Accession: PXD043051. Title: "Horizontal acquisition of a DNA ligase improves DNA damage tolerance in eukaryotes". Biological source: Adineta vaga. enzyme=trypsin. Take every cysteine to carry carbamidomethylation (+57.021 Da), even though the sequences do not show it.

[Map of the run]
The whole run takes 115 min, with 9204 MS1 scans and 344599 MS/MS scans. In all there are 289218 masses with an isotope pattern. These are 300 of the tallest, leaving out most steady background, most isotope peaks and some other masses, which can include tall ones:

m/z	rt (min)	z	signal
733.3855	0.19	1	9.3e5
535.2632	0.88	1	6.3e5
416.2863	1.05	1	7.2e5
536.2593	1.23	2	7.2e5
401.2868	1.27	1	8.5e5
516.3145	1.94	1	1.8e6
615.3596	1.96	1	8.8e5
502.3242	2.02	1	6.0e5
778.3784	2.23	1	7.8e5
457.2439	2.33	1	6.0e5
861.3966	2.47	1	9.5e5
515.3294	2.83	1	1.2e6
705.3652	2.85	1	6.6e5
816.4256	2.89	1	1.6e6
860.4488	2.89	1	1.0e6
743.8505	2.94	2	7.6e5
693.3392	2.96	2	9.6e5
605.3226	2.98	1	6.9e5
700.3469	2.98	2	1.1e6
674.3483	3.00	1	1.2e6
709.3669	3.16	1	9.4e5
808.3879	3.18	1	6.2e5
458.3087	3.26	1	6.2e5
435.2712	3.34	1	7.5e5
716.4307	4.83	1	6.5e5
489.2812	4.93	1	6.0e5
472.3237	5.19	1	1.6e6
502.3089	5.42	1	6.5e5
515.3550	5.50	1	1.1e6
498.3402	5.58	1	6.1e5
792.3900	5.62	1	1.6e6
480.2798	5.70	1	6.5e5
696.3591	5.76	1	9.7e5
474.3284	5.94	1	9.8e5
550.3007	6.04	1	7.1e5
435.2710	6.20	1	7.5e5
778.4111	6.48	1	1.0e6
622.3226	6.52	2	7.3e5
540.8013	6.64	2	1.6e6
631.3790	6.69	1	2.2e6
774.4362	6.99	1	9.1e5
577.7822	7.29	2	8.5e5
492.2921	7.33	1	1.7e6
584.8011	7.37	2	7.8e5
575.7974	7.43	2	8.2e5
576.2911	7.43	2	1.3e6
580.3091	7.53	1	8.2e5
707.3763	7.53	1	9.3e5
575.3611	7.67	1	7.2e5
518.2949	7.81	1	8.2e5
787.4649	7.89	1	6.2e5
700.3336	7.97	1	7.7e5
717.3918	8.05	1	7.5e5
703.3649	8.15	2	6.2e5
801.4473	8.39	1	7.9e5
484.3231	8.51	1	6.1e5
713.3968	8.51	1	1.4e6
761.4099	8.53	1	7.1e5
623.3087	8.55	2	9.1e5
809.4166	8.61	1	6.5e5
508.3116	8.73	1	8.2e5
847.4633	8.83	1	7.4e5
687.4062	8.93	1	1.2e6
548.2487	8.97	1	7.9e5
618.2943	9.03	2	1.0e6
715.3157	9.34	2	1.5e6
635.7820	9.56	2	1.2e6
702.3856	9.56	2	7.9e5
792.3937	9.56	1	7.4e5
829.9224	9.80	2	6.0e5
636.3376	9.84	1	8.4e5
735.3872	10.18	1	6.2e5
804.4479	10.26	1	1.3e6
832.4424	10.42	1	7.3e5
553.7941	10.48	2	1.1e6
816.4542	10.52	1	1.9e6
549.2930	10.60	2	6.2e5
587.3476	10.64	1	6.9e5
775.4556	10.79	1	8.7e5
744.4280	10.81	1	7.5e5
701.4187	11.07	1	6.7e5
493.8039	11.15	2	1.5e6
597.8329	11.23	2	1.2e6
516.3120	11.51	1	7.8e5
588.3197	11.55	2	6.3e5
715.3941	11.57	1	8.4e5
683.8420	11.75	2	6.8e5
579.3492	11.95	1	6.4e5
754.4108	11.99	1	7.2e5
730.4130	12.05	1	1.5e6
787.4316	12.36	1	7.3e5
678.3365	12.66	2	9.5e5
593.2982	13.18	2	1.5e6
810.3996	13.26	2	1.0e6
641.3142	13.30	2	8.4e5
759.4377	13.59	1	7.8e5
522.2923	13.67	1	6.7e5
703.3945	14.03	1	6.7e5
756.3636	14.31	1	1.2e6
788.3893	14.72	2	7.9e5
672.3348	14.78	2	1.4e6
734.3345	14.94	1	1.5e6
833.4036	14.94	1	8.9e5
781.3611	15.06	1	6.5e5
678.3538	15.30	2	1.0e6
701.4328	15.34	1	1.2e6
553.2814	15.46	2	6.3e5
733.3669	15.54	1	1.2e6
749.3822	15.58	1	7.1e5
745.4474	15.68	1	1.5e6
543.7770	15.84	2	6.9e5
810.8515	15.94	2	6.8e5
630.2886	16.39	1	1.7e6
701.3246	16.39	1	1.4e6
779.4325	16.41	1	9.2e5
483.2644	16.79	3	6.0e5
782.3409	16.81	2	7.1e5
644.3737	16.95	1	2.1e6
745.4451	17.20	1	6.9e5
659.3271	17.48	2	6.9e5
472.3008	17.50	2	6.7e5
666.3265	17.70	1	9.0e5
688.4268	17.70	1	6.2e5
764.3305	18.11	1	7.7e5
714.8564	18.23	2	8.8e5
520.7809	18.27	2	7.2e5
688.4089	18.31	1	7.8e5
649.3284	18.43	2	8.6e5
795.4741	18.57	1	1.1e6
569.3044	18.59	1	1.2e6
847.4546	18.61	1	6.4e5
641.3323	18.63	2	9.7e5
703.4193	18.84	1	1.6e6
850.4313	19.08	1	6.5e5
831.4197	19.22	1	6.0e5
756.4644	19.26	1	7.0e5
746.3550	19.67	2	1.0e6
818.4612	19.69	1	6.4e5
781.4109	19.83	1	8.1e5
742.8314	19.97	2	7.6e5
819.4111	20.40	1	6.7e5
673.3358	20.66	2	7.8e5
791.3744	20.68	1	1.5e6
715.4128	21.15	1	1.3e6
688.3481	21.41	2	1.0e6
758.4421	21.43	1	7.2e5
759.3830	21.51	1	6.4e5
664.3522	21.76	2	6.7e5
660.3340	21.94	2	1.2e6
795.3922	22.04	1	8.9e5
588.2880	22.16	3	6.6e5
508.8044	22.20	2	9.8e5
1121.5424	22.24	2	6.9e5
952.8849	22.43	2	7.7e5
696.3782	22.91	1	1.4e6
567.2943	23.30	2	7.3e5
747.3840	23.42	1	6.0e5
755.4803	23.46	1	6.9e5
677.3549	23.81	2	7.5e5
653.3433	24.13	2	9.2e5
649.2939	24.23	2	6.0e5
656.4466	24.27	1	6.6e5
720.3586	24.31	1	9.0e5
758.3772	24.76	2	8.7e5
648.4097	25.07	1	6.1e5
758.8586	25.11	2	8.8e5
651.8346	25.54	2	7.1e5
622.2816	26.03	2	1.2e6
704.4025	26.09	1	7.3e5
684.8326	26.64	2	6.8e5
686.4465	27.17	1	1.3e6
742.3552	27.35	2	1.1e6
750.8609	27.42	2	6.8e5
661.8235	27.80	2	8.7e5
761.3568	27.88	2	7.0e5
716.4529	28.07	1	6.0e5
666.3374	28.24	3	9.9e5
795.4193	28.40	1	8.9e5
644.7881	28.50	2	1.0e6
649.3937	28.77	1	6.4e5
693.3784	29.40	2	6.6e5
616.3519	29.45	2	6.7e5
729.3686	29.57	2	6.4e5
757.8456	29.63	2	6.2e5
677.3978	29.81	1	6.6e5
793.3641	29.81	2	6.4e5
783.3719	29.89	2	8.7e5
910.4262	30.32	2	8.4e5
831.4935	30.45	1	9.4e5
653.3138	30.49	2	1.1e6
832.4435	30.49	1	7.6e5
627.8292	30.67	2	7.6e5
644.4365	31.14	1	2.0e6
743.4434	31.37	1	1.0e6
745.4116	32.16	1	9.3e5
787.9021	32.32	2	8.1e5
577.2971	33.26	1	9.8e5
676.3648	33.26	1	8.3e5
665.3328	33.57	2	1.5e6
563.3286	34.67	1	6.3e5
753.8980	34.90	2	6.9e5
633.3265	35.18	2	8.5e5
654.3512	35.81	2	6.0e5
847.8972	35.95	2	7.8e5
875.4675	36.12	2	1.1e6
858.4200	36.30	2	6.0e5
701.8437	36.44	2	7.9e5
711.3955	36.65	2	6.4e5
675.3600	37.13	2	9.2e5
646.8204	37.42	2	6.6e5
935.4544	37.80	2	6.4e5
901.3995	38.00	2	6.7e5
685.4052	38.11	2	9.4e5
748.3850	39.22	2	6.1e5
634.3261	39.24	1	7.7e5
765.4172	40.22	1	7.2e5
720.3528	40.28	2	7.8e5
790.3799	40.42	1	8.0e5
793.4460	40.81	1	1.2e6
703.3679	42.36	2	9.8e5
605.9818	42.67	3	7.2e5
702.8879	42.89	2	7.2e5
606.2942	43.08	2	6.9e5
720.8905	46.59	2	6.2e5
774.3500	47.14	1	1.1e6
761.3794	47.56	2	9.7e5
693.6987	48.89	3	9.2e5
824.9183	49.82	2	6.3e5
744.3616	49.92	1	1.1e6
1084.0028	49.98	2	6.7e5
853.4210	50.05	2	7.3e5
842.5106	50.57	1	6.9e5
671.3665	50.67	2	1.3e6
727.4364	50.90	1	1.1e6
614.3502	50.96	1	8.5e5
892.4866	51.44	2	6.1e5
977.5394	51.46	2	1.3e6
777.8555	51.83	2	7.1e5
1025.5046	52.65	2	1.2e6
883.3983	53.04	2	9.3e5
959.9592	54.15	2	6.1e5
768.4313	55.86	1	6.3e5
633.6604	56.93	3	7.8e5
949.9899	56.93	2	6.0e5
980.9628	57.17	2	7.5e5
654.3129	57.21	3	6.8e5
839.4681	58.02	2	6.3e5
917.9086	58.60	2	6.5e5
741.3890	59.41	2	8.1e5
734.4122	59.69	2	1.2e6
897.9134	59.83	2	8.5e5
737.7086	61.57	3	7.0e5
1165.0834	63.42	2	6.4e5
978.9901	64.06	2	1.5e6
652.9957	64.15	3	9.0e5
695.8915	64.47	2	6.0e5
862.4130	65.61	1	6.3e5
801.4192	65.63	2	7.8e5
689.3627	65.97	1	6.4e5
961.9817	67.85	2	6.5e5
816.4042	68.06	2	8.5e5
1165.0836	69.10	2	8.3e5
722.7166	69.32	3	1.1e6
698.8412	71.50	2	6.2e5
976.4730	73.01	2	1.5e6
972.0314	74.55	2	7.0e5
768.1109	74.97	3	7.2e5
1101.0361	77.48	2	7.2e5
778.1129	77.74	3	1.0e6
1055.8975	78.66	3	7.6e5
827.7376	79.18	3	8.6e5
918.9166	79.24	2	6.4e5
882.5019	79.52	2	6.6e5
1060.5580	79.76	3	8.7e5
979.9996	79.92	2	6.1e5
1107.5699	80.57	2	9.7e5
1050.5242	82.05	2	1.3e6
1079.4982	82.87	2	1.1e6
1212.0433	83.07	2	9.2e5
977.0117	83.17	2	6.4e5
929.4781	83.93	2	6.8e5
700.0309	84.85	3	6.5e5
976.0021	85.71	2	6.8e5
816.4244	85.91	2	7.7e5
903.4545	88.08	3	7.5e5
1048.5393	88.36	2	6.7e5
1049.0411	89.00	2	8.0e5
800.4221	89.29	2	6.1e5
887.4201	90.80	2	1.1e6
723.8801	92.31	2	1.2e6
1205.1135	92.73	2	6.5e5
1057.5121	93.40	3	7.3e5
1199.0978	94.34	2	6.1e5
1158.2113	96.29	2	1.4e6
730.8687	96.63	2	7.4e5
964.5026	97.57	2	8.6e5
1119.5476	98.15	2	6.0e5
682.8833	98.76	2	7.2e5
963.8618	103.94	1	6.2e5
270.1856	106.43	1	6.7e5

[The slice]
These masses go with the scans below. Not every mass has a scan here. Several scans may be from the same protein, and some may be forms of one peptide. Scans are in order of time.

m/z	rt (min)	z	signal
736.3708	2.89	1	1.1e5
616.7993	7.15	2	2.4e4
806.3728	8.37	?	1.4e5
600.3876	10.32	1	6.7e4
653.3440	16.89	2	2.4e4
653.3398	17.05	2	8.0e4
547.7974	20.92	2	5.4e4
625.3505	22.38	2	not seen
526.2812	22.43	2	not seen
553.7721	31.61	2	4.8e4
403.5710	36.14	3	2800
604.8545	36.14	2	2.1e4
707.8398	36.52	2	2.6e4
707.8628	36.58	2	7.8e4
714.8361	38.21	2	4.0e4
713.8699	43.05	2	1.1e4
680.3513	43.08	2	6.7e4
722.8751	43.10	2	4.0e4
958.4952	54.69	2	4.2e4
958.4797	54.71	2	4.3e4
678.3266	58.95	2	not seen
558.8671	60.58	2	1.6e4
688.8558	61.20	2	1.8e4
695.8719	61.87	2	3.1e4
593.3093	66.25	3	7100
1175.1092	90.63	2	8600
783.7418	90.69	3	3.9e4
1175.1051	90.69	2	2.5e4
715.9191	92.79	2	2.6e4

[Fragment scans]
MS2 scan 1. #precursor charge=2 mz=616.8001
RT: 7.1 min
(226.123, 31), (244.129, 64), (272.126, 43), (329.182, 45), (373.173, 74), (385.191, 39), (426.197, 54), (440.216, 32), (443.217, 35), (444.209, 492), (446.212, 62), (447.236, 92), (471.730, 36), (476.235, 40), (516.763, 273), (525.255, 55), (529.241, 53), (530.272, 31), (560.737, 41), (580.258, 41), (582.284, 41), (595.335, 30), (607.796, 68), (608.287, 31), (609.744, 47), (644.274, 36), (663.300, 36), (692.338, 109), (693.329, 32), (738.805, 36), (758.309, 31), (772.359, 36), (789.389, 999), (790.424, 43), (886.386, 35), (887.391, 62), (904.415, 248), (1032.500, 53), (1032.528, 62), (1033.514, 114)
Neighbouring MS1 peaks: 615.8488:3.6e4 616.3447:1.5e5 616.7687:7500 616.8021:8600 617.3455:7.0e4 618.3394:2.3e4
Best match: AEKDPGSTWNK, 99%
From: Fimbrin (EDS130_LOCUS8419, A0A813XBR0, Adineta ricciae)
Ion assignments: 244.129: y_2-NH3, 329.182: b_3, 373.173: int(EKD), 426.197: b_4-H2O, 444.209: b_4, 447.236: y_3, 516.763: y_9 2+, 529.241: int(PGSTW), 530.272: y_4-H2O, 607.796: p-H2O 2+, 608.287: p-NH3 2+, 692.338: y_6, 772.359: y_7-NH3, 789.389: y_7, 887.391: y_8-NH3, 904.415: y_8

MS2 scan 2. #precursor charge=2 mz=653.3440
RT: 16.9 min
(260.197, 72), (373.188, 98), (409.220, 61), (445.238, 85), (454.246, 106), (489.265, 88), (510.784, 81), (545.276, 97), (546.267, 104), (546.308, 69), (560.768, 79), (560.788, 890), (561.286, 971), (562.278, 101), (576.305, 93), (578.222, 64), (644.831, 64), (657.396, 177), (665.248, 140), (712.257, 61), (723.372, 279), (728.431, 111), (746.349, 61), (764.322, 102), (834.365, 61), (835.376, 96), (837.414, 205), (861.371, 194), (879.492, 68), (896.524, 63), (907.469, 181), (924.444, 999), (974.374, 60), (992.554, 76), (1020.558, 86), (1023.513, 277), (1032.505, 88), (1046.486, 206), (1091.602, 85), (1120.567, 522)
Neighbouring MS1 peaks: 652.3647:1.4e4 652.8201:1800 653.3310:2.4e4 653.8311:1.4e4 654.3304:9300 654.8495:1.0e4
Best match: GKPVSNFSNDIK, 99%
From: Fimbrin (EDS130_LOCUS8419, A0A813XBR0, Adineta ricciae)
Ion assignments: 260.197: y_2, 409.220: b_8 2+, 489.265: y_4, 545.276: int(PVSNF), 560.788: y_10 2+, 561.286: y_10 2+ M+1, 576.305: y_5, 644.831: p-NH3 2+, 723.372: y_6, 837.414: y_7, 924.444: y_8, 1023.513: y_9, 1046.486: b_10, 1120.567: y_10

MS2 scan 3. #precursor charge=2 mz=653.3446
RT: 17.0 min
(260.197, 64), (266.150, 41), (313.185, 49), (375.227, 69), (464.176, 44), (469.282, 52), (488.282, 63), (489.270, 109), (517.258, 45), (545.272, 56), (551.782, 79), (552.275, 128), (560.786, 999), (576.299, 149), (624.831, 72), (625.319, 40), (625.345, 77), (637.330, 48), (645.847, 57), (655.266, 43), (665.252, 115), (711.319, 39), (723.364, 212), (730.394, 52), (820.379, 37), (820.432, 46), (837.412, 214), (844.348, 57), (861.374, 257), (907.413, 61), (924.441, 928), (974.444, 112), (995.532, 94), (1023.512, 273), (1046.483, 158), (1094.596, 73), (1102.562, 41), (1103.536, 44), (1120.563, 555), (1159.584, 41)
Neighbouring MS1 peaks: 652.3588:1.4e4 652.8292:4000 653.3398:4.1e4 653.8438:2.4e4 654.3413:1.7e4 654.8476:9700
The same precursor as scan 2 and at about the same time. Shared peaks include scan 2's y_4, y_5, y_6, y_7, y_8, y_9, y_10 and y_10 2+.
Best match: GKPVSNFSNDIK, 99%
From: Fimbrin (EDS130_LOCUS8419, A0A813XBR0, Adineta ricciae)
Ion assignments: 260.197: y_2, 266.150: b_3-NH3, 375.227: y_3, 464.176: int(FSND), 469.282: b_5, 489.270: y_4, 545.272: int(PVSNF), 551.782: y_10-H2O 2+, 552.275: y_10-NH3 2+, 560.786: y_10 2+, 576.299: y_5, 624.831: y_11 2+, 723.364: y_6, 730.394: b_7, 820.379: y_7-NH3, 837.412: y_7, 907.413: y_8-NH3, 924.441: y_8, 1023.512: y_9, 1046.483: b_10, 1102.562: y_10-H2O, 1103.536: y_10-NH3, 1120.563: y_10, 1159.584: b_11

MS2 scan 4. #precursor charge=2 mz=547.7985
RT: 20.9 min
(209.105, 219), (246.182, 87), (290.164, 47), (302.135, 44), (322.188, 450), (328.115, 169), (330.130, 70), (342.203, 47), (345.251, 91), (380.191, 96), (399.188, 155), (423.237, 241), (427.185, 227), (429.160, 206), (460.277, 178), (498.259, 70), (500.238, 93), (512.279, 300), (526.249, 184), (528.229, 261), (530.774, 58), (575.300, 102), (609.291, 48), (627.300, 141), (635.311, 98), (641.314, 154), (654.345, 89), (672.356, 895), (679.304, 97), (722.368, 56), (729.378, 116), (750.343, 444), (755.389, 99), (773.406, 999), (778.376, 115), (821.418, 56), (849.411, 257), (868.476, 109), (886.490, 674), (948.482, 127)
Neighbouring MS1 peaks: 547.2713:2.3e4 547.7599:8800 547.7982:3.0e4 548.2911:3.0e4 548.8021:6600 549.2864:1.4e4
Best match: AHITPDDVVK, 99%
From: Fimbrin (EDS130_LOCUS8419, A0A813XBR0, Adineta ricciae)
Ion assignments: 209.105: b_2, 246.182: y_2, 322.188: b_3, 328.115: int(PDD), 330.130: int(DDV), 345.251: y_3, 423.237: b_4, 427.185: int(PDDV), 429.160: int(TPDD), 460.277: y_4, 512.279: y_9 2+, 526.249: int(PDDVV), 575.300: y_5, 635.311: b_6, 654.345: y_6-H2O, 672.356: y_6, 750.343: b_7, 755.389: y_7-H2O, 773.406: y_7, 821.418: a_8, 849.411: b_8, 868.476: y_8-H2O, 886.490: y_8, 948.482: b_9

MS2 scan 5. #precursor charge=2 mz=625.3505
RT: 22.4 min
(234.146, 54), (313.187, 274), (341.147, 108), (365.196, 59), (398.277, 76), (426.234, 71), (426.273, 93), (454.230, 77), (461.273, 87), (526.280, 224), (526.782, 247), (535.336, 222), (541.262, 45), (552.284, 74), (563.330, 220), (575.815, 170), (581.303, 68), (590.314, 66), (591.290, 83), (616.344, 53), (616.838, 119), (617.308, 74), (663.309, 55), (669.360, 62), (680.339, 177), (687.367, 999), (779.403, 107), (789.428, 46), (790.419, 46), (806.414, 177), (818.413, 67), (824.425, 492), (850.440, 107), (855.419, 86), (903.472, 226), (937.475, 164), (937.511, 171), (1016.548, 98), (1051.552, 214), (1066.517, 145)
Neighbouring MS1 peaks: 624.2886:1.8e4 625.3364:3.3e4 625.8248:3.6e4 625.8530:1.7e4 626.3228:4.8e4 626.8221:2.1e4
Best match: VVNIHPENISK, 99%
From: Fimbrin (EDS130_LOCUS8419, A0A813XBR0, Adineta ricciae)
Ion assignments: 234.146: y_2, 313.187: b_3, 341.147: int(PEN), 365.196: int(NIH), 398.277: a_4, 426.273: b_4, 454.230: int(PENI), 461.273: y_4, 526.280: y_9 2+, 526.782: y_9 2+ M+1, 535.336: a_5, 541.262: int(PENIS), 563.330: b_5, 575.815: y_10 2+, 590.314: y_5, 616.344: p-H2O 2+, 616.838: p-NH3 2+, 669.360: y_6-H2O, 687.367: y_6, 789.428: b_7, 806.414: y_7-H2O, 824.425: y_7, 903.472: b_8, 937.511: y_8, 1016.548: b_9, 1051.552: y_9

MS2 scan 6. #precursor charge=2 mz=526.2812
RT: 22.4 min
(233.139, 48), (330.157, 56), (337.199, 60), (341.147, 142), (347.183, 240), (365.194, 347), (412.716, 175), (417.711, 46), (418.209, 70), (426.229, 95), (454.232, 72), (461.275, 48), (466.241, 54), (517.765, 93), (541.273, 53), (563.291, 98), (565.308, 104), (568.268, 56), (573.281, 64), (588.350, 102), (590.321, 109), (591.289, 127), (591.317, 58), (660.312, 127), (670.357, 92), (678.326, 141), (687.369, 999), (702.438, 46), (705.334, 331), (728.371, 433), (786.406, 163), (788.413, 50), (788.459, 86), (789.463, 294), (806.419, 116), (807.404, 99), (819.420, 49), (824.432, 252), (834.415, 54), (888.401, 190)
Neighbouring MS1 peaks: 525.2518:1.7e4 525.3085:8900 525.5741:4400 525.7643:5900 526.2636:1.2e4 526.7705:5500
Against scan 5, this peptide measures about 198.14 Da lighter. Recurring here: that scan's y_4, y_5, y_6 and y_7. Moved by the same mass: that scan's b_5 to 365.194 (b_3 here), b_7 to 591.289 (b_5 here), b_8 to 705.334 (b_6 here).
Best match: NIHPENISK, 99%
From: Fimbrin (EDS130_LOCUS8419, A0A813XBR0, Adineta ricciae)
Ion assignments: 337.199: a_3, 341.147: int(PEN), 347.183: b_3-H2O, 365.194: b_3, 412.716: y_7 2+, 454.232: int(PENI), 461.275: y_4, 517.765: p-NH3 2+, 563.291: a_5, 573.281: b_5-H2O, 590.321: y_5, 591.289: b_5, 687.369: y_6, 705.334: b_6, 806.419: y_7-H2O, 807.404: y_7-NH3, 824.432: y_7

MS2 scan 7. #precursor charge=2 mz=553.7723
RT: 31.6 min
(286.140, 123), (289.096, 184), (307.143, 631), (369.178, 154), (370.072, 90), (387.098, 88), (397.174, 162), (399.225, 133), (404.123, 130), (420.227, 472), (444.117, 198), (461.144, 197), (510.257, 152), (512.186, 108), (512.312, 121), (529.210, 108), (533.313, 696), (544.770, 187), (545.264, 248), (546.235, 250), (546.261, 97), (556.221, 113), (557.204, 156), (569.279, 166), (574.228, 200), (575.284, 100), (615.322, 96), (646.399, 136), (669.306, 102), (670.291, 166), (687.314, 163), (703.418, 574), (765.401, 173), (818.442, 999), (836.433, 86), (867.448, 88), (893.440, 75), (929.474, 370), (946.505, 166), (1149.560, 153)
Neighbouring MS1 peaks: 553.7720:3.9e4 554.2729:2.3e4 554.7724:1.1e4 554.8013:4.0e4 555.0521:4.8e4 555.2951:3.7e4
Best match: CQDGILLCK, 99%
From: Fimbrin (EDS130_LOCUS8419, A0A813XBR0, Adineta ricciae)
Ion assignments: 286.140: int(DGI), 289.096: b_2, 307.143: y_2, 387.098: b_3-NH3, 399.225: int(DGIL), 404.123: b_3, 420.227: y_3, 444.117: b_4-NH3, 461.144: b_4, 533.313: y_4, 544.770: p-H2O 2+, 545.264: p-NH3 2+, 546.235: a_5, 556.221: b_5-H2O, 557.204: b_5-NH3, 574.228: b_5, 646.399: y_5, 669.306: b_6-H2O, 670.291: b_6-NH3, 687.314: b_6, 703.418: y_6, 818.442: y_7, 929.474: y_8-NH3, 946.505: y_8

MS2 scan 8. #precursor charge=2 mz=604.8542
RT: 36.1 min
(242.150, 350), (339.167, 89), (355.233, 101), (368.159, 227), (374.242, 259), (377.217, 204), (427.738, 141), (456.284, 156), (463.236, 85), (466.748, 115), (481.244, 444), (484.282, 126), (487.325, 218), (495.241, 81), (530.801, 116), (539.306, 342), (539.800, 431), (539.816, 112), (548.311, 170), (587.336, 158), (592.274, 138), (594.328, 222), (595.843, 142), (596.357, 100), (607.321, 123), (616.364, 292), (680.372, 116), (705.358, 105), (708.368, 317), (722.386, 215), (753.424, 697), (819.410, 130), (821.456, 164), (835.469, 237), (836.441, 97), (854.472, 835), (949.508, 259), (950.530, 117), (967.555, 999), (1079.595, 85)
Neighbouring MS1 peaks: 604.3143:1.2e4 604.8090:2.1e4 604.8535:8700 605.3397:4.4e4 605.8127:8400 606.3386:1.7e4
Best match: IQLTHEINLK, 99%
From: Fimbrin (EDS130_LOCUS8419, A0A813XBR0, Adineta ricciae)
Ion assignments: 242.150: b_2, 355.233: b_3, 368.159: int(THE), 374.242: y_3, 377.217: y_6 2+, 427.738: y_7 2+, 456.284: b_4, 466.748: b_8-NH3 2+, 481.244: int(LTHE), 484.282: y_8 2+, 487.325: y_4, 539.306: y_9-H2O 2+, 539.800: y_9-NH3 2+, 548.311: y_9 2+, 595.843: p-H2O 2+, 616.364: y_5, 705.358: b_6-NH3, 722.386: b_6, 753.424: y_6, 835.469: b_7, 854.472: y_7, 949.508: b_8, 950.530: y_8-NH3, 967.555: y_8

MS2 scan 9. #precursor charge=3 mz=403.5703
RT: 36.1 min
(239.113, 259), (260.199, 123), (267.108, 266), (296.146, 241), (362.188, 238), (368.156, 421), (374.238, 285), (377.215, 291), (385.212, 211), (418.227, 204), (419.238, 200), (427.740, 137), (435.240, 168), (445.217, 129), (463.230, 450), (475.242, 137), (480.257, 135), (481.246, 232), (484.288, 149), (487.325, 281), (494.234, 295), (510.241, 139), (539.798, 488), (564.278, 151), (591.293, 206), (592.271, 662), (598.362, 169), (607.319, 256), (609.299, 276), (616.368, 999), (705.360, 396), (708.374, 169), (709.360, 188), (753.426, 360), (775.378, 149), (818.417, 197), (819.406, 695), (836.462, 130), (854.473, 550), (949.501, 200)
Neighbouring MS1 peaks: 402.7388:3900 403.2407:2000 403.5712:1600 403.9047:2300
Same neutral mass as scan 8, in a different charge state and at about the same time. The peaks in common include scan 8's y_3, y_4, y_5, y_6, y_6 2+, y_7, y_7 2+ and y_8 2+.
Best match: IQLTHEINLK, 99%
From: Fimbrin (EDS130_LOCUS8419, A0A813XBR0, Adineta ricciae)
Ion assignments: 239.113: int(TH), 260.199: y_2, 267.108: int(HE), 368.156: int(THE), 374.238: y_3, 377.215: y_6 2+, 427.740: y_7 2+, 480.257: int(QLTH), 484.288: y_8 2+, 487.325: y_4, 494.234: int(HEIN), 539.798: y_9-NH3 2+, 598.362: y_5-H2O, 616.368: y_5, 705.360: b_6-NH3, 753.426: y_6, 836.462: y_7-H2O, 854.473: y_7, 949.501: b_8

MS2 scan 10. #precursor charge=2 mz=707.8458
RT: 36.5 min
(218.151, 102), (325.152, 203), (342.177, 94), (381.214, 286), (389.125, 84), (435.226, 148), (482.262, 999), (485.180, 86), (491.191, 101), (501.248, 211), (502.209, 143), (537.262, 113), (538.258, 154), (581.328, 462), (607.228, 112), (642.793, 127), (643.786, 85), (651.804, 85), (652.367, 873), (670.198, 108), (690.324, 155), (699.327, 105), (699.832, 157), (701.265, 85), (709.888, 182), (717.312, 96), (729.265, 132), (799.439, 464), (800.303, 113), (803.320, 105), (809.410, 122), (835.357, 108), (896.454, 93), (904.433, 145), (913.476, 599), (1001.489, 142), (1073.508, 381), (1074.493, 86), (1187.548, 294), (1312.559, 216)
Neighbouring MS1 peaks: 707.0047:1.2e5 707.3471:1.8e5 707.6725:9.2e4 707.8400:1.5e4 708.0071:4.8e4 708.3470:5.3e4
Best match: LNNCNFAVTYAK, 99%
From: Fimbrin (EDS130_LOCUS8419, A0A813XBR0, Adineta ricciae)
Ion assignments: 218.151: y_2, 325.152: b_3-NH3, 342.177: b_3, 381.214: y_3, 389.125: int(NNC), 435.226: int(AVTY), 482.262: y_4, 485.180: b_4-NH3, 502.209: b_4, 537.262: y_9 2+, 581.328: y_5, 642.793: y_11-NH3 2+, 652.367: y_6, 699.327: p-NH3 2+, 699.832: p-NH3 2+ M+1, 799.439: y_7, 896.454: y_8-NH3, 913.476: y_8, 1073.508: y_9, 1187.548: y_10

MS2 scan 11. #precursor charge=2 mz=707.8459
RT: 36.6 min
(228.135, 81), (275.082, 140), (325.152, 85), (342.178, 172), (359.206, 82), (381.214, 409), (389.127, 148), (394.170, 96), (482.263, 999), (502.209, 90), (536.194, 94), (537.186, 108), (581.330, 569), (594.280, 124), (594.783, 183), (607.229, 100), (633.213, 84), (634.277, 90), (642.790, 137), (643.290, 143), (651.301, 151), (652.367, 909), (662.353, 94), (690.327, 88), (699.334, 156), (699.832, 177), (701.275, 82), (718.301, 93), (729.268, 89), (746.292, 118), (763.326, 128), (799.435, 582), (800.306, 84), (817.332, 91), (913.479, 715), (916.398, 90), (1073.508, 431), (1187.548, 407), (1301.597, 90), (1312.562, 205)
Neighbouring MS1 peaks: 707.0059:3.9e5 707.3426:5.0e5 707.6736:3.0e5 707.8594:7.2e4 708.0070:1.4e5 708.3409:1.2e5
The same precursor as scan 10 and at about the same time. Recurring here: that scan's y_3, y_4, y_5, y_6, y_7, y_8, y_9 and y_10.
Best match: LNNCNFAVTYAK, 99%
From: Fimbrin (EDS130_LOCUS8419, A0A813XBR0, Adineta ricciae)
Ion assignments: 228.135: b_2, 275.082: int(NC), 325.152: b_3-NH3, 342.178: b_3, 381.214: y_3, 389.127: int(NNC), 482.263: y_4, 502.209: b_4, 536.194: int(NCNF), 581.330: y_5, 594.280: y_10 2+, 642.790: y_11-NH3 2+, 643.290: y_11-NH3 2+ M+1, 651.301: y_11 2+, 652.367: y_6, 699.334: p-NH3 2+, 699.832: p-NH3 2+ M+1, 746.292: b_6-NH3, 763.326: b_6, 799.435: y_7, 817.332: b_7-NH3, 913.479: y_8, 916.398: b_8-NH3, 1073.508: y_9, 1187.548: y_10, 1301.597: y_11

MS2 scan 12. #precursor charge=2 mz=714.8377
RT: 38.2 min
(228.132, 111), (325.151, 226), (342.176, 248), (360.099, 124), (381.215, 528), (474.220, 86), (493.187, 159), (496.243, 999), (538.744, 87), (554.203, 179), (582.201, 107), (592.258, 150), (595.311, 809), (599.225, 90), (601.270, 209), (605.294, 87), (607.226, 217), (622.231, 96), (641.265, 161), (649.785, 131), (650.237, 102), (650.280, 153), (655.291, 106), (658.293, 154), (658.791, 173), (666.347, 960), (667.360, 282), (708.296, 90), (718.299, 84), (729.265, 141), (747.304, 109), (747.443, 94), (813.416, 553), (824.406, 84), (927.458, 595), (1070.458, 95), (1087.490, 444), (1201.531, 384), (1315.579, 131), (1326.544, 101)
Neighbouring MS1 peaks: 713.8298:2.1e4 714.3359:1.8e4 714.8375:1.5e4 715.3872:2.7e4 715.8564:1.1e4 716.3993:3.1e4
Best match: LNNCNFAVDYAK, 99%
From: a variant or close relative of Fimbrin (EDS130_LOCUS8419, A0A813XBR0, Adineta ricciae)
Ion assignments: 228.132: b_2, 325.151: b_3-NH3, 342.176: b_3, 381.215: y_3, 493.187: int(CNFA), 496.243: y_4, 595.311: y_5, 599.225: b_5-NH3, 601.270: y_10 2+, 649.785: y_11-NH3 2+, 650.280: y_11-NH3 2+ M+1, 658.293: y_11 2+, 658.791: y_11 2+ M+1, 666.347: y_6, 813.416: y_7, 927.458: y_8, 1070.458: y_9-NH3, 1087.490: y_9, 1201.531: y_10, 1315.579: y_11

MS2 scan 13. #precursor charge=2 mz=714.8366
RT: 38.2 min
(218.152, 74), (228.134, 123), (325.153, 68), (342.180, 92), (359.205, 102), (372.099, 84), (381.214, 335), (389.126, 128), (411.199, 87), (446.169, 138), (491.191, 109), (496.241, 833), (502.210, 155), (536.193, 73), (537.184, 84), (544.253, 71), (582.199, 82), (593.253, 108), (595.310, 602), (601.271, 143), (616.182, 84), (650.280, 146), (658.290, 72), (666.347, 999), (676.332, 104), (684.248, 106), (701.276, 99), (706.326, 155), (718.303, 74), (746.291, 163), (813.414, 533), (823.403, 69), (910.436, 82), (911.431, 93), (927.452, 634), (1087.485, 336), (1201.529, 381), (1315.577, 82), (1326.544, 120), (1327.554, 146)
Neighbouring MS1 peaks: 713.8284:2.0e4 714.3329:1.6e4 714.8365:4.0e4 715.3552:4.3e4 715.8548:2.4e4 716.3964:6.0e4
The same precursor as scan 12 and at about the same time. Shared peaks include that scan's y_6, y_7, y_8, y_9, y_10, y_10 2+, y_11 and y_11 2+.
Best match: LNNCNFAVDYAK, 99%
From: a variant or close relative of Fimbrin (EDS130_LOCUS8419, A0A813XBR0, Adineta ricciae)
Ion assignments: 218.152: y_2, 228.134: b_2, 325.153: b_3-NH3, 342.180: b_3, 381.214: y_3, 389.126: int(NNC), 496.241: y_4, 502.210: b_4, 536.193: int(NCNF), 544.253: y_9 2+, 595.310: y_5, 601.271: y_10 2+, 658.290: y_11 2+, 666.347: y_6, 706.326: p-NH3 2+, 746.291: b_6-NH3, 813.414: y_7, 910.436: y_8-NH3, 927.452: y_8, 1087.485: y_9, 1201.529: y_10, 1315.577: y_11

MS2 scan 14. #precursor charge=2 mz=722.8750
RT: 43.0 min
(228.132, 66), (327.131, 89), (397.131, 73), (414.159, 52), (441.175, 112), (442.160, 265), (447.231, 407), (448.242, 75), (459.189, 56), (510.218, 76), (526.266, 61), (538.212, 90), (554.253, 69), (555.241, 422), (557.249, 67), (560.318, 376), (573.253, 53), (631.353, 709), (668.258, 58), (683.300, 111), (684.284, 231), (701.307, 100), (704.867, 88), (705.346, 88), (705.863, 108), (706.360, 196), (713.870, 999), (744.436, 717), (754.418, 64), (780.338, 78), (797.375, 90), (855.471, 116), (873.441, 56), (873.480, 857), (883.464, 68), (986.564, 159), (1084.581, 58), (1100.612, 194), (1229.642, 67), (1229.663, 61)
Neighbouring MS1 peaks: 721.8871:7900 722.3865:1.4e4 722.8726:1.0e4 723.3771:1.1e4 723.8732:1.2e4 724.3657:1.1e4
Best match: QSENLELAINSAR, 99%
From: Fimbrin (EDS130_LOCUS8419, A0A813XBR0, Adineta ricciae)
Ion assignments: 228.132: int(NL), 327.131: b_3-H2O, 441.175: b_4-H2O, 442.160: b_4-NH3, 447.231: y_4, 459.189: b_4, 554.253: b_5-H2O, 555.241: b_5-NH3, 560.318: y_5, 631.353: y_6, 683.300: b_6-H2O, 684.284: b_6-NH3, 701.307: b_6, 713.870: p-H2O 2+, 744.436: y_7, 797.375: b_7-NH3, 855.471: y_8-H2O, 873.480: y_8, 986.564: y_9, 1100.612: y_10, 1229.642: y_11

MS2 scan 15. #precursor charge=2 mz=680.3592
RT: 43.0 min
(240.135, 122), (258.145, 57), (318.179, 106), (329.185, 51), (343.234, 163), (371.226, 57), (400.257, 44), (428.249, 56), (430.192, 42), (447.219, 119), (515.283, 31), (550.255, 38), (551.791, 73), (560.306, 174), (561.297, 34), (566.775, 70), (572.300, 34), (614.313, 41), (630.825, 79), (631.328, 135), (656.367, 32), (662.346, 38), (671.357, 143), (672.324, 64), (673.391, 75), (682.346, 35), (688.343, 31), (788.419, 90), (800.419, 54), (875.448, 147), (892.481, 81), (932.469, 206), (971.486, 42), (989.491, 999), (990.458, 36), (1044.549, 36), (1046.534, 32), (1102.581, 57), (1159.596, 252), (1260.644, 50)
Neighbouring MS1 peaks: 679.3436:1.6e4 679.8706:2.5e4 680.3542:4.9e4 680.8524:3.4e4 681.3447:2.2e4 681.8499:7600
Best match: VTGIGGSN[Deamidated]ILEGNK, 99%
From: Fimbrin (EDS130_LOCUS8419, A0A813XBR0, Adineta ricciae)
Ion assignments: 240.135: b_3-H2O, 258.145: b_3, 318.179: y_3, 329.185: int(TGIG), 343.234: a_4, 371.226: b_4, 400.257: a_5, 428.249: b_5, 430.192: y_4-NH3, 447.219: y_4, 551.791: y_11 2+, 560.306: y_5, 572.300: b_7, 630.825: y_13 2+, 656.367: y_6-NH3, 671.357: p-H2O 2+, 673.391: y_6, 788.419: y_7, 800.419: b_9, 875.448: y_8, 932.469: y_9, 971.486: y_10-H2O, 989.491: y_10, 1102.581: y_11, 1159.596: y_12, 1260.644: y_13

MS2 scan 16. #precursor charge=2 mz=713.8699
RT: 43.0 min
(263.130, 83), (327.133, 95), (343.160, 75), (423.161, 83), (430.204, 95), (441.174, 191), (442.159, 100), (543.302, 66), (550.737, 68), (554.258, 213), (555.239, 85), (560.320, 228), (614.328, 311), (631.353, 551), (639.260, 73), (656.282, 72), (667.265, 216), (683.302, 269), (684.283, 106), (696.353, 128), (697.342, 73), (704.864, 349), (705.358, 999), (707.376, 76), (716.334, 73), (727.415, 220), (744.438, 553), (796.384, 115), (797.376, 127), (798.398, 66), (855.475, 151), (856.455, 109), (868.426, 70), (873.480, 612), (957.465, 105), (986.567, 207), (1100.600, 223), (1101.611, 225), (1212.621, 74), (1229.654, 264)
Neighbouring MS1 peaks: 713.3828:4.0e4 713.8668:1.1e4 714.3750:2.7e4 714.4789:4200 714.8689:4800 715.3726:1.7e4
Compared with scan 14, this peptide measures about 18.01 Da lighter. The peaks in common include that scan's y_5, y_6, y_7, y_8, y_9, y_10 and y_11. Shifted by that mass: scan 14's b_4 to 441.174, b_6 to 683.302.
Best match: QS[Dehydrated]ENLELAINSAR, 85%; anything else, 15%
From: Fimbrin (EDS130_LOCUS8419, A0A813XBR0, Adineta ricciae)
Ion assignments: 327.133: b_3, 423.161: b_4-H2O, 430.204: y_4-NH3, 441.174: b_4, 554.258: b_5, 560.320: y_5, 614.328: y_6-NH3, 631.353: y_6, 683.302: b_6, 704.864: p-H2O 2+, 705.358: p-NH3 2+, 727.415: y_7-NH3, 744.438: y_7, 796.384: b_7, 855.475: y_8-H2O, 856.455: y_8-NH3, 873.480: y_8, 986.567: y_9, 1100.600: y_10, 1101.611: y_10 M+1, 1212.621: y_11-NH3, 1229.654: y_11

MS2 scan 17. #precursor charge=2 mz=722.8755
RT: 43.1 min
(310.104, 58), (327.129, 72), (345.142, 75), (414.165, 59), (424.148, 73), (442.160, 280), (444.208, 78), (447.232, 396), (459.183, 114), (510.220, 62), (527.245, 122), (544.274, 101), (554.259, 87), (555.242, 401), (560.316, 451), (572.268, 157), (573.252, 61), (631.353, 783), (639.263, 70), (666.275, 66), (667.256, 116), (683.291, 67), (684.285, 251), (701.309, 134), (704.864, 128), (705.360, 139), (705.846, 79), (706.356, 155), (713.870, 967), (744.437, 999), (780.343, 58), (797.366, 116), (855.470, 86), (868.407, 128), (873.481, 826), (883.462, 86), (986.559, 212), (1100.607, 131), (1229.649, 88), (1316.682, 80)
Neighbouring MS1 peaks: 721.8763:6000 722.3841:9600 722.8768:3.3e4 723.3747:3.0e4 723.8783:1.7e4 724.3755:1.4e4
Same precursor as scan 14 and at about the same time. Shared peaks include scan 14's y_4, y_5, y_6, y_7, y_8, y_9, y_10 and y_11.
Best match: QSENLELAINSAR, 99%
From: Fimbrin (EDS130_LOCUS8419, A0A813XBR0, Adineta ricciae)
Ion assignments: 327.129: b_3-H2O, 345.142: b_3, 442.160: b_4-NH3, 444.208: int(SENL), 447.232: y_4, 459.183: b_4, 544.274: a_5, 554.259: b_5-H2O, 555.242: b_5-NH3, 560.316: y_5, 572.268: b_5, 631.353: y_6, 684.285: b_6-NH3, 701.309: b_6, 713.870: p-H2O 2+, 744.437: y_7, 797.366: b_7-NH3, 855.470: y_8-H2O, 868.407: b_8-NH3, 873.481: y_8, 986.559: y_9, 1100.607: y_10, 1229.649: y_11, 1316.682: y_12

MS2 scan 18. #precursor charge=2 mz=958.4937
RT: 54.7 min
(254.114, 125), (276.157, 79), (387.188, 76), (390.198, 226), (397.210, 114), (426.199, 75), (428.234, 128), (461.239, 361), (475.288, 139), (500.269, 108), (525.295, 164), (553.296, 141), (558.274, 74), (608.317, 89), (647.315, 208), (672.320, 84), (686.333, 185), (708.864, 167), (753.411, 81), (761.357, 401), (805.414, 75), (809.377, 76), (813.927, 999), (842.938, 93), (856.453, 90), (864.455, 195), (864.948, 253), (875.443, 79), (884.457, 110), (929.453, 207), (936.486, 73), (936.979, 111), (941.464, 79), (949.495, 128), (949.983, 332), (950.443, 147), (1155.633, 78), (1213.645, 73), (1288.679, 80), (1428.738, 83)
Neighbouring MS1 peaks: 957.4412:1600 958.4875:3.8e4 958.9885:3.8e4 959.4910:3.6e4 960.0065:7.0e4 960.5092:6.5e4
Best match: STTPIADKDIINWANQ[Deamidated]K, 98%
From: a variant or close relative of Fimbrin (EDS130_LOCUS8419, A0A813XBR0, Adineta ricciae)
Ion assignments: 276.157: y_2, 387.188: b_4, 390.198: y_3, 397.210: int(PIAD), 461.239: y_4, 500.269: b_5, 553.296: b_6-H2O, 647.315: y_5, 686.333: b_7, 708.864: y_12 2+, 761.357: y_6, 805.414: y_14-NH3 2+, 813.927: y_14 2+, 864.455: y_15 2+, 929.453: b_9, 949.495: p-H2O 2+, 949.983: p-NH3 2+, 1155.633: b_11, 1213.645: y_10-NH3

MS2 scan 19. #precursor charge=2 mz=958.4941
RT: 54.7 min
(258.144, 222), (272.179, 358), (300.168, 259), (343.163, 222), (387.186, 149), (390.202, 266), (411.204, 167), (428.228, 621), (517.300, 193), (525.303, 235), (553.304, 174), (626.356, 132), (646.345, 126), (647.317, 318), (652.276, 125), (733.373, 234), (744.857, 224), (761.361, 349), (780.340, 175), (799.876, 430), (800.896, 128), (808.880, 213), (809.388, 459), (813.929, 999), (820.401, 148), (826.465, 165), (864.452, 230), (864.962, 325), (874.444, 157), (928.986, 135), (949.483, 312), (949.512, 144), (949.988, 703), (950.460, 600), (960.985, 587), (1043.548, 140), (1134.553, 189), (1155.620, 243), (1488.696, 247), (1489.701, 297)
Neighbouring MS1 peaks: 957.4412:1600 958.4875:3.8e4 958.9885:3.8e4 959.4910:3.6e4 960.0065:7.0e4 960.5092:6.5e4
Best match: SSTPIADKEIINWANEK, 90%
From: a variant or close relative of Fimbrin (EDS130_LOCUS8419, A0A813XBR0, Adineta ricciae)
Ion assignments: 258.144: y_2-H2O, 390.202: y_3, 525.303: int(PIADK), 647.317: y_5, 761.361: y_6, 874.444: y_7, 949.483: p-H2O 2+, 949.988: p-NH3 2+, 1155.620: b_11

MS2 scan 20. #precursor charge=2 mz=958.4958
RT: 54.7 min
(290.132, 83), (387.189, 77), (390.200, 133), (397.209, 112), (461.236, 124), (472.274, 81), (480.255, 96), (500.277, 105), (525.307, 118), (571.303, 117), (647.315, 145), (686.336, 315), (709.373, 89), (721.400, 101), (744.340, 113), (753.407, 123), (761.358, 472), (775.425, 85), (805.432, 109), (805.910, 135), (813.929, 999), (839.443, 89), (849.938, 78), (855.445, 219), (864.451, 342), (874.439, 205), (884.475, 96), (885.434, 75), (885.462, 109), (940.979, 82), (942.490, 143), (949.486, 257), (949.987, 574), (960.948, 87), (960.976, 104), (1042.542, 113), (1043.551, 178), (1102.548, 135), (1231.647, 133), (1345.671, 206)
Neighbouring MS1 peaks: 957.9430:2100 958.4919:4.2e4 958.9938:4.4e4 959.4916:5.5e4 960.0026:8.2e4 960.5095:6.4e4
Same precursor as scan 18 and at about the same time. Shared peaks include that scan's b_5, b_7, y_3, y_4, y_5, y_6, y_14 2+ and y_15 2+.
Best match: STTPIADKDIINWANQ[Deamidated]K, 75%; STTPIADKDIINWAN[Deamidated]QK, 25%
The peaks do not settle the modification site.
From: a variant or close relative of Fimbrin (EDS130_LOCUS8419, A0A813XBR0, Adineta ricciae)
Ion assignments (first sequence): 290.132: b_3, 387.189: b_4, 390.200: y_3, 397.209: int(PIAD), 461.236: y_4, 472.274: a_5, 500.277: b_5, 525.307: int(PIADK), 571.303: b_6, 647.315: y_5, 686.336: b_7, 744.340: y_6-NH3, 761.358: y_6, 813.929: y_14 2+, 855.445: y_15-H2O 2+, 864.451: y_15 2+, 874.439: y_7, 885.434: b_16 2+, 949.486: p-H2O 2+, 949.987: p-NH3 2+, 1042.542: b_10, 1102.548: y_9, 1345.671: y_11

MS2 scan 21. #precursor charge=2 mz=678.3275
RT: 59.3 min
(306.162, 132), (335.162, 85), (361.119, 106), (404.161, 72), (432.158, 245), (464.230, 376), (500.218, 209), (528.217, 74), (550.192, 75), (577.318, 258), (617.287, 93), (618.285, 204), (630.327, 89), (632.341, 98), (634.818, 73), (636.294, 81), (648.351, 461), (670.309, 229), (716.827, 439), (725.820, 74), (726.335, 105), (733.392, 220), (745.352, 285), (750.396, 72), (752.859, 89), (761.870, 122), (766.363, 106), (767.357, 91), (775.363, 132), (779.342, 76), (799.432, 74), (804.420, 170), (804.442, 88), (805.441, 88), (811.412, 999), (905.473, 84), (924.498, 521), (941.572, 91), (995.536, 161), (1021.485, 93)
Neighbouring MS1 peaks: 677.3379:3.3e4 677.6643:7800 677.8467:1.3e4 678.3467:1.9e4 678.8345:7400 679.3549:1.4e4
Best match: MDNALYAISMAR, 99%
From: Fimbrin (EDS130_LOCUS8419, A0A813XBR0, Adineta ricciae)
Ion assignments: 361.119: b_3, 404.161: a_4, 432.158: b_4, 464.230: y_4, 528.217: b_5-NH3, 577.318: y_5, 648.351: y_6, 779.342: b_7, 811.412: y_7, 924.498: y_8, 995.536: y_9

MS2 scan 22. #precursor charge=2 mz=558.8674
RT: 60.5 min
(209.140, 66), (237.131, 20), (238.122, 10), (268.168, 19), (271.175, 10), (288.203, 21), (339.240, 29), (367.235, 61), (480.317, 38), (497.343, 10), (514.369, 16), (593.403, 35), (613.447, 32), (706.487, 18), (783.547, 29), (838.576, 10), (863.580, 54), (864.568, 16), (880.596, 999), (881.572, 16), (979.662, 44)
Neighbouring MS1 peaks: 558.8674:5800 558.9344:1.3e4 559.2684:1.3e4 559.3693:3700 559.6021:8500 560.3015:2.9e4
Best match: HVPGLVLLLR, 99%
From: Fimbrin (EDS130_LOCUS8419, A0A813XBR0, Adineta ricciae)
Ion assignments: 209.140: a_2, 237.131: b_2, 271.175: y_2-NH3, 288.203: y_2, 367.235: int(VPGL), 480.317: int(PGLVL), 497.343: y_4-NH3, 514.369: y_4, 593.403: int(PGLVLL), 613.447: y_5, 783.547: y_7, 863.580: y_8-NH3, 880.596: y_8, 979.662: y_9

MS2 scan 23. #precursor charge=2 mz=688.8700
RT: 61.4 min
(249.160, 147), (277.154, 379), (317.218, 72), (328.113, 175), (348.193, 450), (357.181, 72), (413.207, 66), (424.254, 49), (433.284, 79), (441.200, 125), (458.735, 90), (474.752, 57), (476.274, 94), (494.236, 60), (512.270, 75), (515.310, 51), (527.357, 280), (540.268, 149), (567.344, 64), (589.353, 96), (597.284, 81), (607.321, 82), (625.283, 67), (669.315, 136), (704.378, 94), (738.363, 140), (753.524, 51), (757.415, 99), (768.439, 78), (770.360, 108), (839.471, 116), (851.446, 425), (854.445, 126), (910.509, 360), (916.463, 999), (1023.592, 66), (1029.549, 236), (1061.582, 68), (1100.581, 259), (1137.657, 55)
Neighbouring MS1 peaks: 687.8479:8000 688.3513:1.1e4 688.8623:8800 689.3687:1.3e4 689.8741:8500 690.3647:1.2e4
Best match: IYALPDDIVETK, 99%
From: a variant or close relative of Fimbrin (EDS130_LOCUS8419, A0A813XBR0, Adineta ricciae)
Ion assignments: 249.160: a_2, 277.154: b_2, 328.113: int(PDD), 348.193: b_3, 441.200: int(LPDD), 458.735: y_8 2+, 476.274: y_4, 540.268: int(PDDIV), 589.353: y_5, 704.378: y_6, 770.360: b_7-H2O, 916.463: y_8, 1029.549: y_9, 1100.581: y_10

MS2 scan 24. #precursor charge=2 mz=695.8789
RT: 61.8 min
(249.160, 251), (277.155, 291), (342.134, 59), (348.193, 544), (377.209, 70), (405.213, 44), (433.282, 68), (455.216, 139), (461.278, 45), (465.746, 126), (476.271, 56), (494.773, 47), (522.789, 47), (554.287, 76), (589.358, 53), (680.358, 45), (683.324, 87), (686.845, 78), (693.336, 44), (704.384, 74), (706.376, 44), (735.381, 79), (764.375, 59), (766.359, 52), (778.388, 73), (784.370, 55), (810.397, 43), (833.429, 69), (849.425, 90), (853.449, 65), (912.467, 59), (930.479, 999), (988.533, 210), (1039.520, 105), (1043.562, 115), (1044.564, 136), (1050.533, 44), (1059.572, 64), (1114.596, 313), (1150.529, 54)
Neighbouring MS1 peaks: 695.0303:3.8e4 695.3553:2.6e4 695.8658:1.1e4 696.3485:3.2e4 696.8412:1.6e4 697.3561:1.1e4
Best match: unassigned

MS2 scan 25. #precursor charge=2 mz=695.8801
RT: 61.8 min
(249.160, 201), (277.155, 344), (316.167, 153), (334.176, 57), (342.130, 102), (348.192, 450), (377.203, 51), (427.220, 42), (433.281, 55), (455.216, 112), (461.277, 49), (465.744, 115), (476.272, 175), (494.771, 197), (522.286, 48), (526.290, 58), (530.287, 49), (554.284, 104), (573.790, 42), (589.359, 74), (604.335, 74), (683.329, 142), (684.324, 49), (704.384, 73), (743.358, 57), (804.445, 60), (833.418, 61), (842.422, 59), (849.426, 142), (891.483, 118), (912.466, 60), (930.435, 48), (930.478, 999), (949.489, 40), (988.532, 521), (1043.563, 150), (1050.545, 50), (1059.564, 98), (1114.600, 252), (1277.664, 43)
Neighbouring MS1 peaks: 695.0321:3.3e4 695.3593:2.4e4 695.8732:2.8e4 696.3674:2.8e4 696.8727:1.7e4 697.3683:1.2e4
Best match: not identified

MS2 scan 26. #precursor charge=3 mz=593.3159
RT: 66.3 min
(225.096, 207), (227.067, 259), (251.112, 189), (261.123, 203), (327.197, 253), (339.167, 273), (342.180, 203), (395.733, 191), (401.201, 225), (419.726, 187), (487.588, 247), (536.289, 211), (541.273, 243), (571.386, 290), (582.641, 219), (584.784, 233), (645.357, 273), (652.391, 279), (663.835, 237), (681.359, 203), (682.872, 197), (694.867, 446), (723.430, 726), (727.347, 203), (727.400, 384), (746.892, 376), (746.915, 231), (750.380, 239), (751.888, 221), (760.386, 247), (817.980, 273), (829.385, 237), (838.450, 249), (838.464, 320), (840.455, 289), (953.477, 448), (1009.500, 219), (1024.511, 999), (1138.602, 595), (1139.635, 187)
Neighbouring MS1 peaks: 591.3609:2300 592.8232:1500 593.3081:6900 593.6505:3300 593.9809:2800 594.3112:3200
Best match: WVNQLLADDAHLNLR, 90%
From: Fimbrin (EDS130_LOCUS8419, A0A813XBR0, Adineta ricciae)
Ion assignments: 419.726: y_7 2+, 652.391: y_5, 681.359: y_12-NH3 2+, 723.430: y_6, 746.892: y_13 2+, 838.450: y_7, 953.477: y_8, 1024.511: y_9

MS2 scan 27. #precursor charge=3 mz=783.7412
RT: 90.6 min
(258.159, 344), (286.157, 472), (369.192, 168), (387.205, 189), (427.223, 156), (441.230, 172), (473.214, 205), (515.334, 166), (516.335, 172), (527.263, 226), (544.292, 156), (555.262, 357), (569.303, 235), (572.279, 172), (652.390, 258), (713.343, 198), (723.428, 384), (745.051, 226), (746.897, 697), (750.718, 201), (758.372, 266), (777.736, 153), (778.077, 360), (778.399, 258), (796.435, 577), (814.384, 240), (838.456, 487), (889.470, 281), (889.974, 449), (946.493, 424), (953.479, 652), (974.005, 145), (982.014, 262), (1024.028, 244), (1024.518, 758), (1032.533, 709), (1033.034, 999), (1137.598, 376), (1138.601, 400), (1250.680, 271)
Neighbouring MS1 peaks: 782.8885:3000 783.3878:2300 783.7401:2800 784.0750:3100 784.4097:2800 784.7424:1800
Against scan 26, the neutral mass is about 571.28 Da heavier. Recurring here: scan 26's y_5, y_6, y_7, y_8, y_9 and y_13 2+.
Best match: VWTANWVNQLLADDAHLNLR, 99%
From: Fimbrin (EDS130_LOCUS8419, A0A813XBR0, Adineta ricciae)
Ion assignments: 258.159: a_2, 286.157: b_2, 369.192: b_3-H2O, 387.205: b_3, 473.214: int(WTAN), 515.334: y_4, 544.292: a_5, 555.262: b_5-NH3, 569.303: y_10 2+, 572.279: b_5, 652.390: y_5, 723.428: y_6, 746.897: y_13 2+, 750.718: y_19 3+, 758.372: b_6, 777.736: p-H2O 3+, 778.077: p-NH3 3+, 796.435: y_14 2+, 838.456: y_7, 889.470: y_15 2+, 889.974: y_15 2+ M+1, 946.493: y_16 2+, 953.479: y_8, 982.014: y_17 2+, 1024.028: y_18-NH3 2+, 1024.518: y_9, 1032.533: y_18 2+, 1033.034: y_18 2+ M+1, 1137.598: y_10, 1138.601: y_10 M+1, 1250.680: y_11

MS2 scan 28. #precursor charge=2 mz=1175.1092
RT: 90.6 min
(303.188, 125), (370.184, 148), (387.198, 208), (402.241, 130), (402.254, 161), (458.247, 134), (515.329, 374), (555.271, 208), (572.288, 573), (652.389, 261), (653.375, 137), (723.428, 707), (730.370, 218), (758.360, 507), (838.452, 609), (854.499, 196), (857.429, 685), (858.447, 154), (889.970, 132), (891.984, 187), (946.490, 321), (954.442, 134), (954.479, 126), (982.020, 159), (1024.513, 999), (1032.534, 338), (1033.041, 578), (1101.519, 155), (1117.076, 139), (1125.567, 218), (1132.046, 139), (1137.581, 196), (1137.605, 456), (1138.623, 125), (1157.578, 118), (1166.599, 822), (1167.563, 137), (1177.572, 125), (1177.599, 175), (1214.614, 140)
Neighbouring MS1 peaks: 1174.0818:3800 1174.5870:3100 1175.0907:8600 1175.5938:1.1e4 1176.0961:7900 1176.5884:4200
Same neutral mass as scan 27, in a different charge state and at about the same time. Recurring here: scan 27's y_5, y_6, y_7, y_9, y_10, y_16 2+, y_17 2+ and y_18 2+.
Best match: VWTANWVNQLLADDAHLNLR, 99%
From: Fimbrin (EDS130_LOCUS8419, A0A813XBR0, Adineta ricciae)
Ion assignments: 387.198: b_3, 402.241: y_3, 458.247: b_4, 515.329: y_4, 572.288: b_5, 652.389: y_5, 723.428: y_6, 730.370: a_6, 758.360: b_6, 838.452: y_7, 857.429: b_7, 946.490: y_16 2+, 954.442: b_8-NH3, 982.020: y_17 2+, 1024.513: y_9, 1032.534: y_18 2+, 1033.041: y_18 2+ M+1, 1117.076: y_19-NH3 2+, 1125.567: y_19 2+, 1137.605: y_10, 1166.599: p-NH3 2+

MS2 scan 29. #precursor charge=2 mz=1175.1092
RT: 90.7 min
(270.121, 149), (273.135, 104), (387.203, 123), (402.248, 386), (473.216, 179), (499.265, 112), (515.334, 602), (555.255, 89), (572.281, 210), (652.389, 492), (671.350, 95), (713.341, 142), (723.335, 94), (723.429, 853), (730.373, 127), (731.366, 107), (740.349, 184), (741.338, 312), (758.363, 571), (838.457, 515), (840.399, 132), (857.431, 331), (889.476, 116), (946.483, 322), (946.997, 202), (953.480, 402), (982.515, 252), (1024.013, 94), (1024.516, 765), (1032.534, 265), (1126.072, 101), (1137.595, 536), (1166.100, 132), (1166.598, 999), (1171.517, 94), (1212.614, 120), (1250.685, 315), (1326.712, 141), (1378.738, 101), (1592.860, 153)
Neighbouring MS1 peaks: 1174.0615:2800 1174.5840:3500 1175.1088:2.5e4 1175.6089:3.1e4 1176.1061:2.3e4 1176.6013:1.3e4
Same precursor as scan 28 and at about the same time. The peaks in common include that scan's y_4, y_5, y_6, y_7, y_9, y_10, y_16 2+ and y_18 2+.
Best match: VWTANWVNQLLADDAHLNLR, 99%
From: Fimbrin (EDS130_LOCUS8419, A0A813XBR0, Adineta ricciae)
Ion assignments: 387.203: b_3, 402.248: y_3, 473.216: int(WTAN), 515.334: y_4, 555.255: b_5-NH3, 572.281: b_5, 652.389: y_5, 723.429: y_6, 740.349: b_6-H2O, 741.338: b_6-NH3, 758.363: b_6, 838.457: y_7, 840.399: b_7-NH3, 857.431: b_7, 889.476: y_15 2+, 946.483: y_16 2+, 953.480: y_8, 1024.013: y_18-NH3 2+, 1024.516: y_9, 1032.534: y_18 2+, 1137.595: y_10, 1166.100: p-H2O 2+, 1166.598: p-NH3 2+, 1212.614: b_10, 1250.685: y_11, 1378.738: y_12

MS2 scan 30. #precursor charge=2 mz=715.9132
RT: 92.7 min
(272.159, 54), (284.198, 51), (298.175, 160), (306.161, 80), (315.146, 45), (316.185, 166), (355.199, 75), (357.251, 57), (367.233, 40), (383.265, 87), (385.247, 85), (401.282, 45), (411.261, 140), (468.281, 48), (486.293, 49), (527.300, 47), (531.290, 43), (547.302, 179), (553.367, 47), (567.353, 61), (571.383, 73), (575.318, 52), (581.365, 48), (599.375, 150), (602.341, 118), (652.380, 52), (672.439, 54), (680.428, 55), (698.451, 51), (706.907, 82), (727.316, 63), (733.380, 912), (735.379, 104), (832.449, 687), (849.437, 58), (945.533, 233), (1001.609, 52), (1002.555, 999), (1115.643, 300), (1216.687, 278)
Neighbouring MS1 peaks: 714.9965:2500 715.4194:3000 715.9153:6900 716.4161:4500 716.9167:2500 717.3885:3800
Best match: TLTLGLVWQIMR, 99%
From: Fimbrin (EDS130_LOCUS8419, A0A813XBR0, Adineta ricciae)
Ion assignments: 272.159: int(TLG), 284.198: int(LGL), 298.175: b_3-H2O, 306.161: y_2, 315.146: int(WQ), 316.185: b_3, 383.265: int(LGLV), 385.247: int(LTLG), 411.261: b_4-H2O, 468.281: b_5-H2O, 486.293: b_5, 527.300: int(LVWQ), 547.302: y_4, 571.383: a_6, 581.365: b_6-H2O, 599.375: b_6, 680.428: b_7-H2O, 698.451: b_7, 706.907: p-H2O 2+, 733.380: y_5, 832.449: y_6, 945.533: y_7, 1002.555: y_8, 1115.643: y_9, 1216.687: y_10

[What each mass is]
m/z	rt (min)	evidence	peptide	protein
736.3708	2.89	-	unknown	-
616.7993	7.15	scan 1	AEKDPGSTWNK	Fimbrin (A0A813XBR0)
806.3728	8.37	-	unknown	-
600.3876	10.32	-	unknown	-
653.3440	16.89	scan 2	GKPVSNFSNDIK	Fimbrin (A0A813XBR0)
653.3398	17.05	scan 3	GKPVSNFSNDIK	Fimbrin (A0A813XBR0)
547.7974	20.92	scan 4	AHITPDDVVK	Fimbrin (A0A813XBR0)
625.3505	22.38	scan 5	VVNIHPENISK	Fimbrin (A0A813XBR0)
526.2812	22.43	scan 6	NIHPENISK	Fimbrin (A0A813XBR0)
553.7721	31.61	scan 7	CQDGILLCK	Fimbrin (A0A813XBR0)
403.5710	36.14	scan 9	IQLTHEINLK	Fimbrin (A0A813XBR0)
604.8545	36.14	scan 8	IQLTHEINLK	Fimbrin (A0A813XBR0)
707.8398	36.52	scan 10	LNNCNFAVTYAK	Fimbrin (A0A813XBR0)
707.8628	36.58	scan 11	LNNCNFAVTYAK	Fimbrin (A0A813XBR0)
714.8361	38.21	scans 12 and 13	LNNCNFAVDYAK	a variant or close relative of Fimbrin (A0A813XBR0)
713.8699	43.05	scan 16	QS[Dehydrated]ENLELAINSAR	Fimbrin (A0A813XBR0)
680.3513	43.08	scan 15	VTGIGGSN[Deamidated]ILEGNK	Fimbrin (A0A813XBR0)
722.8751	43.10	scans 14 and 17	QSENLELAINSAR	Fimbrin (A0A813XBR0)
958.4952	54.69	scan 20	STTPIADKDIINWANQ[Deamidated]K (site uncertain)	a variant or close relative of Fimbrin (A0A813XBR0)
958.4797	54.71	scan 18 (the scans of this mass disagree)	STTPIADKDIINWANQ[Deamidated]K	a variant or close relative of Fimbrin (A0A813XBR0)
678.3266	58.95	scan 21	MDNALYAISMAR	Fimbrin (A0A813XBR0)
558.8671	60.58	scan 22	HVPGLVLLLR	Fimbrin (A0A813XBR0)
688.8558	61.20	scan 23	IYALPDDIVETK	a variant or close relative of Fimbrin (A0A813XBR0)
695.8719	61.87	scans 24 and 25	unknown	-
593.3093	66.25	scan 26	WVNQLLADDAHLNLR	Fimbrin (A0A813XBR0)
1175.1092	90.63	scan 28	VWTANWVNQLLADDAHLNLR	Fimbrin (A0A813XBR0)
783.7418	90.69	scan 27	VWTANWVNQLLADDAHLNLR	Fimbrin (A0A813XBR0)
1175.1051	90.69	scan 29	VWTANWVNQLLADDAHLNLR	Fimbrin (A0A813XBR0)
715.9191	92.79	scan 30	TLTLGLVWQIMR	Fimbrin (A0A813XBR0)

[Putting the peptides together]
- Scans 1, 2, 3, 4, 5, 6, 7, 8, 9, 10, 11, 12, 13, 14, 15, 16, 17, 18, 19, 20, 21, 22, 23, 26, 27, 28, 29 and 30: 19 peptides of Fimbrin (EDS130_LOCUS8419, A0A813XBR0, Adineta ricciae) or of its close relatives.